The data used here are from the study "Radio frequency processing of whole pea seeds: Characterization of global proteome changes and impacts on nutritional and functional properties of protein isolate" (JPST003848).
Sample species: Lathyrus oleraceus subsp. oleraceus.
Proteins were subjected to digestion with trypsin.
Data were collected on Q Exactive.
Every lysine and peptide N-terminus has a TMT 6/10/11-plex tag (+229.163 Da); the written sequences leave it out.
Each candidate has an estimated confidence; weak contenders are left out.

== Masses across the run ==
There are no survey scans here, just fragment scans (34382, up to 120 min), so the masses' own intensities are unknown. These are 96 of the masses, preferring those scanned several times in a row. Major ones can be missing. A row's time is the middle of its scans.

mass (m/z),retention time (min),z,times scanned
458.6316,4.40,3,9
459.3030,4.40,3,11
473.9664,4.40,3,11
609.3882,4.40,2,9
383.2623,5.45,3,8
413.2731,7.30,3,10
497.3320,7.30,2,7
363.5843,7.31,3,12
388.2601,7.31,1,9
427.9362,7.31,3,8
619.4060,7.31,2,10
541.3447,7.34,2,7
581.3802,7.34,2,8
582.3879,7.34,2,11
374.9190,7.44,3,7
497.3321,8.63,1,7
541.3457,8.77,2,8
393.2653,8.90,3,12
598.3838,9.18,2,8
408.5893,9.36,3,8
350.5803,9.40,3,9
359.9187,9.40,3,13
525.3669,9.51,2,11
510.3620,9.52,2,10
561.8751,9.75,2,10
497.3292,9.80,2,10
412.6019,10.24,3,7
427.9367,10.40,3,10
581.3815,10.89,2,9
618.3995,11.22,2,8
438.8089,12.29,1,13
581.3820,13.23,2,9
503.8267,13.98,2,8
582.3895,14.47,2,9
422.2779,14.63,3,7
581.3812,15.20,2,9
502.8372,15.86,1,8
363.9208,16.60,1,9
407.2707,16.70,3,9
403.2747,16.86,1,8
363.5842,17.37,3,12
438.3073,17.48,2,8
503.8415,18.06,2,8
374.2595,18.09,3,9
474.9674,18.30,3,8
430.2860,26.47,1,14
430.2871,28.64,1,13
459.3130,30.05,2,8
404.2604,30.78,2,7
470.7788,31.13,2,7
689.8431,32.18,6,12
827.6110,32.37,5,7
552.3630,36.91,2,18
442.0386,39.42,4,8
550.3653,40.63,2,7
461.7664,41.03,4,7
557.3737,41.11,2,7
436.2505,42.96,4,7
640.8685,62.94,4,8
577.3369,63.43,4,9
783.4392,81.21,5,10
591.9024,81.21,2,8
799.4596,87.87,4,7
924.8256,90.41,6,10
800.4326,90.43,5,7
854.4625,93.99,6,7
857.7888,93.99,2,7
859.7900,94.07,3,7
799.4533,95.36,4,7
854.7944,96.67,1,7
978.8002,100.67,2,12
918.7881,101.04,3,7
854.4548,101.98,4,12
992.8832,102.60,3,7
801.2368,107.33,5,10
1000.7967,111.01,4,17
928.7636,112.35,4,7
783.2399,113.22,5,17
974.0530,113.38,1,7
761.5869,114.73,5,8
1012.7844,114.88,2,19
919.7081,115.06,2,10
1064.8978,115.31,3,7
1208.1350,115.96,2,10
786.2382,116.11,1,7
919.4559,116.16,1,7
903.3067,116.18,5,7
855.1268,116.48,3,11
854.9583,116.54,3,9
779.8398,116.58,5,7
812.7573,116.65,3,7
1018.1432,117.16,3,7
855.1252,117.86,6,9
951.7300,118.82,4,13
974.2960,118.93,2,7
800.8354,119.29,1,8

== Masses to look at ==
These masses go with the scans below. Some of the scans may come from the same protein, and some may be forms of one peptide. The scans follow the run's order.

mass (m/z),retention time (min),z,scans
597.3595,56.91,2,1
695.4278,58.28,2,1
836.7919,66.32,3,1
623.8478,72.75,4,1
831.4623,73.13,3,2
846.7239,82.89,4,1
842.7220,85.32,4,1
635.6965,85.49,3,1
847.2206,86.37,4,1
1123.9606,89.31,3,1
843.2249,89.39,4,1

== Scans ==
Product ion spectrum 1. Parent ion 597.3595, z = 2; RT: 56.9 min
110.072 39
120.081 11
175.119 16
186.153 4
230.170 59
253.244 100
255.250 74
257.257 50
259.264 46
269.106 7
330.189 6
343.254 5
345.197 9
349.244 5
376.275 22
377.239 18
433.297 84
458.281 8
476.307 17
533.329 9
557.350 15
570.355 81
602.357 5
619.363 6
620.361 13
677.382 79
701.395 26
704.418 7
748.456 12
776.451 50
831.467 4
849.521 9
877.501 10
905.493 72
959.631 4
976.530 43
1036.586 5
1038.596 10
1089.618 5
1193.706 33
Peak labels: y1 +R (175.119); y7 (849.521); b1 +D (345.197); b2 +L (458.281); b3 +V (557.350); b4 +F (704.418); parent (1193.706); Imm-F (120.081); tag ion (230.170)
Best candidate: DLVFTTIR [90%]
Likely also present: FVGSGVEAIMHGK [z=3] - y1 (376.275); y2 (433.297); b2 (476.307); b3 (533.329); y3 (570.355); b4 (620.361); b5 (677.382); y4 (701.395); b6 (776.451); b7 (905.493); b8 (976.530); b9 (1089.618)

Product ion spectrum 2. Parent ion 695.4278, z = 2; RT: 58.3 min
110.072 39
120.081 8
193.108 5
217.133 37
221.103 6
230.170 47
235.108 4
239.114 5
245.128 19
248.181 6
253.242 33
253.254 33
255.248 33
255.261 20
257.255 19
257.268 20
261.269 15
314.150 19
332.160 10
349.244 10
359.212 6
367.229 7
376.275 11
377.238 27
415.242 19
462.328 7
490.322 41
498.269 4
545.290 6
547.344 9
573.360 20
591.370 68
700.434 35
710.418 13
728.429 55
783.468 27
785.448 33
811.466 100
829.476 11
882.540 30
Peak labels: y1 +K (376.275); b1 +E (359.212); b2 +W (545.290); tag ion (230.170)
Best candidate: EWVTAVVK [55%]; or another sequence or form [45%]

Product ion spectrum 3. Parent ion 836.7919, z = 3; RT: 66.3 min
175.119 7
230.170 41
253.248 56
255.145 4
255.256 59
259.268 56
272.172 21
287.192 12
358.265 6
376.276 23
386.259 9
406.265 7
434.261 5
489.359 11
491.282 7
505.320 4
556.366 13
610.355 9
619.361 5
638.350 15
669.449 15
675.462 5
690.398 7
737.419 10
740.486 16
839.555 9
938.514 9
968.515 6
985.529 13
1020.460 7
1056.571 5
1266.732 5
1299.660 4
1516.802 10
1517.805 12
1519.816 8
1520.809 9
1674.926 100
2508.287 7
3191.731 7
Peak labels: y1 +K (376.276); y2 +L (489.359); b7 (985.529); y1-H2O (358.265); tag ion (230.170)
Best candidate: LM(+15.99)PEPTAVAM(+15.99)LYGQQQLK [60%]; or another sequence or form [40%]

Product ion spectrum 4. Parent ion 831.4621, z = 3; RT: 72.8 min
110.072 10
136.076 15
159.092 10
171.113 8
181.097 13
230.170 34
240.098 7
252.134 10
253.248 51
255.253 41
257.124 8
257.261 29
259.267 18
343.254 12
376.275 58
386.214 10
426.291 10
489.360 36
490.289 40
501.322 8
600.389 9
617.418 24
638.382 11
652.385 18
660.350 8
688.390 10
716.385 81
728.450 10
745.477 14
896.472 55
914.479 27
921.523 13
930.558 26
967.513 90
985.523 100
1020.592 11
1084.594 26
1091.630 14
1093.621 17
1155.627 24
Peak labels: y1 +K (376.275); y2 +L (489.360); y3 +Q (617.418); y4 +Q (745.477); y6 +GQ (930.558); y7 +Y (1093.621); b1 +L (343.254); b2 +M(+15.99) (490.289); b4 +PE (716.385); b6 +PT (914.479); b7 +A (985.523); b8 +V (1084.594); b9 +A (1155.627); y3-NH3 (600.389); y4-NH3 (728.450); b2-CH4SO (426.291); b4-CH4SO (652.385); b6-H2O (896.472); b7-CH4SO (921.523); b7-H2O (967.513); b8-CH4SO (1020.592); b9-CH4SO (1091.630); a4 (688.390); int(AV) (171.113); int(QQ) (257.124); Imm-Y (136.076); tag ion (230.170)
Best candidate: LM(+15.99)PEPTAVAMLYGQQQLK [99%]

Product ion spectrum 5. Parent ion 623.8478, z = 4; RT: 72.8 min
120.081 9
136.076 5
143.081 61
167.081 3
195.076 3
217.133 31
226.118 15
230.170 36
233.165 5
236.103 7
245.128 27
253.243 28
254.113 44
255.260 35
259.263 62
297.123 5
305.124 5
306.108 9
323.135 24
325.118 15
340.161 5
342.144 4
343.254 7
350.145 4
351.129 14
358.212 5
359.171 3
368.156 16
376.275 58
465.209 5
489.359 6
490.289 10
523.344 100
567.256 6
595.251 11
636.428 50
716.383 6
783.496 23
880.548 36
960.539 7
Same neutral mass as scan 4, in a different charge state and at about the same time. The peaks in common include scan 4's b1, b2, b4, y1 and y2.
Peak labels: y1 +K (376.275); y2 +L (489.359); b1 +L (343.254); b2 +M(+15.99) (490.289); b4 +PE (716.383); b3-CH4SO (523.344); Imm-Y (136.076); tag ion (230.170)
Best candidate: LM(+15.99)PEPTAVAMLYGQQQLK [90%]

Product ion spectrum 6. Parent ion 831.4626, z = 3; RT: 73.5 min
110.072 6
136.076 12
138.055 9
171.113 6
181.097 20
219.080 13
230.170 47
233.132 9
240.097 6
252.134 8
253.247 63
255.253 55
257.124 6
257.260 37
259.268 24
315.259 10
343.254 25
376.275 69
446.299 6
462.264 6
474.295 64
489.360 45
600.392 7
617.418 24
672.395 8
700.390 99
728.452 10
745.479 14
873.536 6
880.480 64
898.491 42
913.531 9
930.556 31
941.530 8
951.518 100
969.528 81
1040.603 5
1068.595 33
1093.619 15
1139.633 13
Same precursor as scan 4. A modification may sit on another residue here, which would move the fragments between the two sites. Shared peaks include scan 4's b1, y1, y2, y3, y4, y6 and y7.
Peak labels: y1 +K (376.275); y2 +L (489.360); y3 +Q (617.418); y4 +Q (745.479); y5 +Q (873.536); y6 +G (930.556); y7 +Y (1093.619); b1 +L (343.254); b2 +M (474.295); b4 +PE (700.390); b6 +PT (898.491); b7 +A (969.528); b8 +V (1068.595); b9 +A (1139.633); y3-NH3 (600.392); y4-NH3 (728.452); y6-NH3 (913.531); b6-H2O (880.480); b7-H2O (951.518); a1 (315.259); a2 (446.299); a4 (672.395); a7 (941.530); a8 (1040.603); int(AV) (171.113); int(AM(+15.99)) (219.080); int(QQ) (257.124); Imm-Y (136.076); tag ion (230.170)
Best candidate: LMPEPTAVAM(+15.99)LYGQQQLK [99%]

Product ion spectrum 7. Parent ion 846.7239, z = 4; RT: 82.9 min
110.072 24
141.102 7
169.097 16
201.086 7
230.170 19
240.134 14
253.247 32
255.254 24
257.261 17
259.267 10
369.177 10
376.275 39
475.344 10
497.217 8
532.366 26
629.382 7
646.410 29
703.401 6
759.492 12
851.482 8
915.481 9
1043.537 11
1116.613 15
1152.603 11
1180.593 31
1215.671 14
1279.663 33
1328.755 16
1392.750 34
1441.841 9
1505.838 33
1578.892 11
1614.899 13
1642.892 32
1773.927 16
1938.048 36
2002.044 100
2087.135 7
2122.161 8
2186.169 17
Peak labels: y1 +K (376.275); y2 +V (475.344); y3 +G (532.366); y4 +N (646.410); y5 +L (759.492); b5 (703.401); b7 +PD (915.481); b8 +Q (1043.537); b9 +H (1180.593); b10 +V (1279.663); b11 +I (1392.750); b12 +L (1505.838); b13 +H (1642.892); b14 +M (1773.927); b16 +LD (2002.044); b18 +IA (2186.169); y4-NH3 (629.382); b7-CH4SO (851.482); b10-CH4SO (1215.671); b11-CH4SO (1328.755); b12-CH4SO (1441.841); b13-CH4SO (1578.892); b16-CH4SO (1938.048); b18-CH4SO (2122.161); a9 (1152.603); a13 (1614.899); int(AP-CO) (141.102); int(AP) (169.097); int(AE) (201.086); int(APA) (240.134); int(PAAE) (369.177); int(HMLD) (497.217); Imm-H (110.072); tag ion (230.170)
Best candidate: GVM(+15.99)LGPDQHVILHMLDIAPAAEALNGVK [99%]

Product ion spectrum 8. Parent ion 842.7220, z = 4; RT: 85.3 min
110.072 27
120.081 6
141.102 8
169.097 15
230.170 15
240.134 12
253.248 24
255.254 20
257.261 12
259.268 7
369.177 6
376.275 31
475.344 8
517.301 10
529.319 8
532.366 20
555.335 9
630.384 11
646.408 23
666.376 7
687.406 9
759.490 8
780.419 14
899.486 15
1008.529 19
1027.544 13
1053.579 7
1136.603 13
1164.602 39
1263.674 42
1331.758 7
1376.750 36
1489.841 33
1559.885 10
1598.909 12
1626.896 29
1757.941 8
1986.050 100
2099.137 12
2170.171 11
Relative to scan 7, the neutral mass is about 16.01 Da lighter. Shared peaks include scan 7's y1, y2, y3, y4 and y5. Moved by the same mass: scan 7's b5 to 687.406, b7 to 899.486, b8 to 1027.544, b9 to 1164.602, b10 to 1263.674.
Peak labels: y1 +K (376.275); y2 +V (475.344); y3 +G (532.366); y4 +N (646.408); y5 +L (759.490); b3 +GVM (517.301); b4 +L (630.384); b5 +G (687.406); b7 +PD (899.486); b8 +Q (1027.544); b9 +H (1164.602); b10 +V (1263.674); b11 +I (1376.750); b12 +L (1489.841); b13 +H (1626.896); b14 +M (1757.941); b16 +LD (1986.050); b17 +I (2099.137); b18 +A (2170.171); a9 (1136.603); a13 (1598.909); int(AP-CO) (141.102); int(AP) (169.097); int(APA) (240.134); int(PAAE) (369.177); Imm-H (110.072); tag ion (230.170)
Best candidate: GVMLGPDQHVILHMLDIAPAAEALNGVK [99%]

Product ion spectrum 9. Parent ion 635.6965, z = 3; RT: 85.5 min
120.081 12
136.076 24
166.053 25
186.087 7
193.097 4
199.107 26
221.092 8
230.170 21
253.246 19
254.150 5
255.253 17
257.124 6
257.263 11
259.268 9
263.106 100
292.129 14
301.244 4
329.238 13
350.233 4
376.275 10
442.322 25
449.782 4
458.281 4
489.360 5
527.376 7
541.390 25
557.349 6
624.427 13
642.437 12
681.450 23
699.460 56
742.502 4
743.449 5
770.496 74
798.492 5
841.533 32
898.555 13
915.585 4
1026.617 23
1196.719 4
Peak labels: y1 +M(+15.99) (166.053); y2 +P (263.106); b1 +V (329.238); b2 +L (442.322); b3 +V (541.390); b4 +T (642.437); b5 +G (699.460); b6 +A (770.496); b7 +A (841.533); b8 +G (898.555); b9 +Q (1026.617); b11 +IG (1196.719); y2-CH4SO (199.107); b4-H2O (624.427); b5-H2O (681.450); a1 (301.244); a6 (742.502); int(GQ) (186.087); int(GY-CO) (193.097); int(GY) (221.092); int(AGQ) (257.124); int(GYA) (292.129); Imm-Y (136.076); tag ion (230.170)
Best candidate: VLVTGAAGQIGYALVPM(+15.99) [95%]

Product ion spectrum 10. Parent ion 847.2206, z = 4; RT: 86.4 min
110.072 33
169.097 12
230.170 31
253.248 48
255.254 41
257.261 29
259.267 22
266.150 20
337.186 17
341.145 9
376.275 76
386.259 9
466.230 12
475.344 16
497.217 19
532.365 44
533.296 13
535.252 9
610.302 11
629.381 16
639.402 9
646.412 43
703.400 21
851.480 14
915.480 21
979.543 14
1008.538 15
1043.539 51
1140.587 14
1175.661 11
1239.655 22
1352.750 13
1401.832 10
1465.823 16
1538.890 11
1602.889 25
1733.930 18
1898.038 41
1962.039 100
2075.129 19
Peak labels: y1 +K (376.275); y2 +V (475.344); y3 +G (532.365); y4 +N (646.412); b2 +GV (386.259); b3 +M(+15.99) (533.296); b5 +LG (703.400); b7 +PD (915.480); b8 +Q (1043.539); b9 +P (1140.587); b10 +V (1239.655); b11 +I (1352.750); b12 +L (1465.823); b13 +H (1602.889); b14 +M (1733.930); b16 +LD (1962.039); b17 +I (2075.129); y4-NH3 (629.381); b5-CH4SO (639.402); b7-CH4SO (851.480); b8-CH4SO (979.543); b10-CH4SO (1175.661); b12-CH4SO (1401.832); b13-CH4SO (1538.890); b16-CH4SO (1898.038); int(PA) (169.097); int(PPA) (266.150); int(PPAA) (337.186); int(PDQ) (341.145); int(PPAAE) (466.230); int(HMLD) (497.217); Imm-H (110.072); tag ion (230.170)
Best candidate: GVM(+15.99)LGPDQPVILHMLDIPPAAESLNGVK [99%]

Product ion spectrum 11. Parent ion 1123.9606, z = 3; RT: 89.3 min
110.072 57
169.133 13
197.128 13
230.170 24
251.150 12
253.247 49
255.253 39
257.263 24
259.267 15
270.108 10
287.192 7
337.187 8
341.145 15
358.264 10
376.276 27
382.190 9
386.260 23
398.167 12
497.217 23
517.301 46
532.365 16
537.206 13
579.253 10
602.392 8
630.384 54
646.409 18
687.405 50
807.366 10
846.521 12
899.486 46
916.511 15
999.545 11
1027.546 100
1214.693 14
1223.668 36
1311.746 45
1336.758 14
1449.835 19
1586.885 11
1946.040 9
Against scan 10, the neutral mass is about 15.99 Da lighter. The peaks in common include that scan's b2, y1, y3 and y4. Shifted by that mass: that scan's b3 to 517.301, b5 to 687.405, b7 to 899.486, b8 to 1027.546, b10 to 1223.668.
Peak labels: y1 +K (376.276); y3 +GV (532.365); y4 +N (646.409); y6 +SL (846.521); y10 (1214.693); y11 +P (1311.746); b1 +G (287.192); b2 +V (386.260); b3 +M (517.301); b4 +L (630.384); b5 +G (687.405); b7 +PD (899.486); b8 +Q (1027.546); b10 +PV (1223.668); b11 +I (1336.758); b12 +L (1449.835); b13 +H (1586.885); b16 +MLD (1946.040); a2 (358.264); a4 (602.392); a8 (999.545); int(PV-CO) (169.133); int(PV) (197.128); int(LH) (251.150); int(GPD) (270.108); int(PPAA) (337.187); int(PDQ) (341.145); int(LHM) (382.190); int(GPDQ) (398.167); int(HMLD) (497.217); Imm-H (110.072); tag ion (230.170)
Best candidate: GVMLGPDQPVILHMLDIPPAAESLNGVK [99%]

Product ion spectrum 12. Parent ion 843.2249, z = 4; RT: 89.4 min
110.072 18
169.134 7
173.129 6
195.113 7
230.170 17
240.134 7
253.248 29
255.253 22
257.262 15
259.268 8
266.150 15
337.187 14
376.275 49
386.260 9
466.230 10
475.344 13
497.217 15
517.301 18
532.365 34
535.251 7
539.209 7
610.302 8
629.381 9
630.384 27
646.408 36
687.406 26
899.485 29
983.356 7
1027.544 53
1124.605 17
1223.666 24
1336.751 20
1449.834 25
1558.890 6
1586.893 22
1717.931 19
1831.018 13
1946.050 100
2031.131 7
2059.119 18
Same neutral mass as scan 11, at another charge and at about the same time. Recurring here: that scan's b10, b11, b12, b13, b16, y1, y3 and y4.
Peak labels: y1 +K (376.275); y2 +V (475.344); y3 +G (532.365); y4 +N (646.408); b2 +GV (386.260); b3 +M (517.301); b4 +L (630.384); b5 +G (687.406); b7 +PD (899.485); b8 +Q (1027.544); b9 +P (1124.605); b10 +V (1223.666); b11 +I (1336.751); b12 +L (1449.834); b13 +H (1586.893); b14 +M (1717.931); b15 +L (1831.018); b16 +D (1946.050); b17 +I (2059.119); y4-NH3 (629.381); a13 (1558.890); a17 (2031.131); int(PP) (195.113); int(PAA) (240.134); int(PPA) (266.150); int(PPAA) (337.187); int(PPAAE) (466.230); int(HMLD) (497.217); Imm-H (110.072); tag ion (230.170)
Best candidate: GVMLGPDQPVILHMLDIPPAAESLNGVK [99%]

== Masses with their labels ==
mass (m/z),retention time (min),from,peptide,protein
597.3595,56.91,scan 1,DLVFTTIR,Heat shock 70 kDa protein 8 (A0A9D5A9T4)
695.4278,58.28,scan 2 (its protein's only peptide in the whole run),EWVTAVVK (uncertain),"MPN domain-containing protein (A0A9D4XU24), if the peptide is right (rests on one peptide)"
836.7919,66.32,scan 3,LM(+15.99)PEPTAVAM(+15.99)LYGQQQLK (uncertain),"Heat shock 70 kDa protein 8 (A0A9D5A9T4), if the peptide is right"
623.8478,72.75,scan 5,LM(+15.99)PEPTAVAMLYGQQQLK,Heat shock 70 kDa protein 8 (A0A9D5A9T4)
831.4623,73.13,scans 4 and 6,LMPEPTAVAM(+15.99)LYGQQQLK,Heat shock 70 kDa protein 8 (A0A9D5A9T4)
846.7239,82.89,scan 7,GVM(+15.99)LGPDQHVILHMLDIAPAAEALNGVK,Malate dehydrogenase (A0A9D5A7Y5)
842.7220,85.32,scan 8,GVMLGPDQHVILHMLDIAPAAEALNGVK,Malate dehydrogenase (A0A9D5A7Y5)
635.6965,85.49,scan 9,VLVTGAAGQIGYALVPM(+15.99),Malate dehydrogenase (A0A9D5A7Y5)
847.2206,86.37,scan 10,GVM(+15.99)LGPDQPVILHMLDIPPAAESLNGVK,a variant or close relative of Malate dehydrogenase (A0A9D5A7Y5)
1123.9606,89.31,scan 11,GVMLGPDQPVILHMLDIPPAAESLNGVK,a variant or close relative of Malate dehydrogenase (A0A9D5A7Y5)
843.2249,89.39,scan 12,GVMLGPDQPVILHMLDIPPAAESLNGVK,a variant or close relative of Malate dehydrogenase (A0A9D5A7Y5)

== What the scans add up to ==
- Scans 1, 4, 5 and 6: 2 peptides of Heat shock 70 kDa protein 8 (KIW84_065475, A0A9D5A9T4). These scans cover residues 9-26 and 269-276 of its 323 residues. Scan 3 may belong here too.
- Scans 7, 8, 9, 10, 11 and 12: 3 peptides of Malate dehydrogenase (KIW84_063608, A0A9D5A7Y5) or of its close relatives.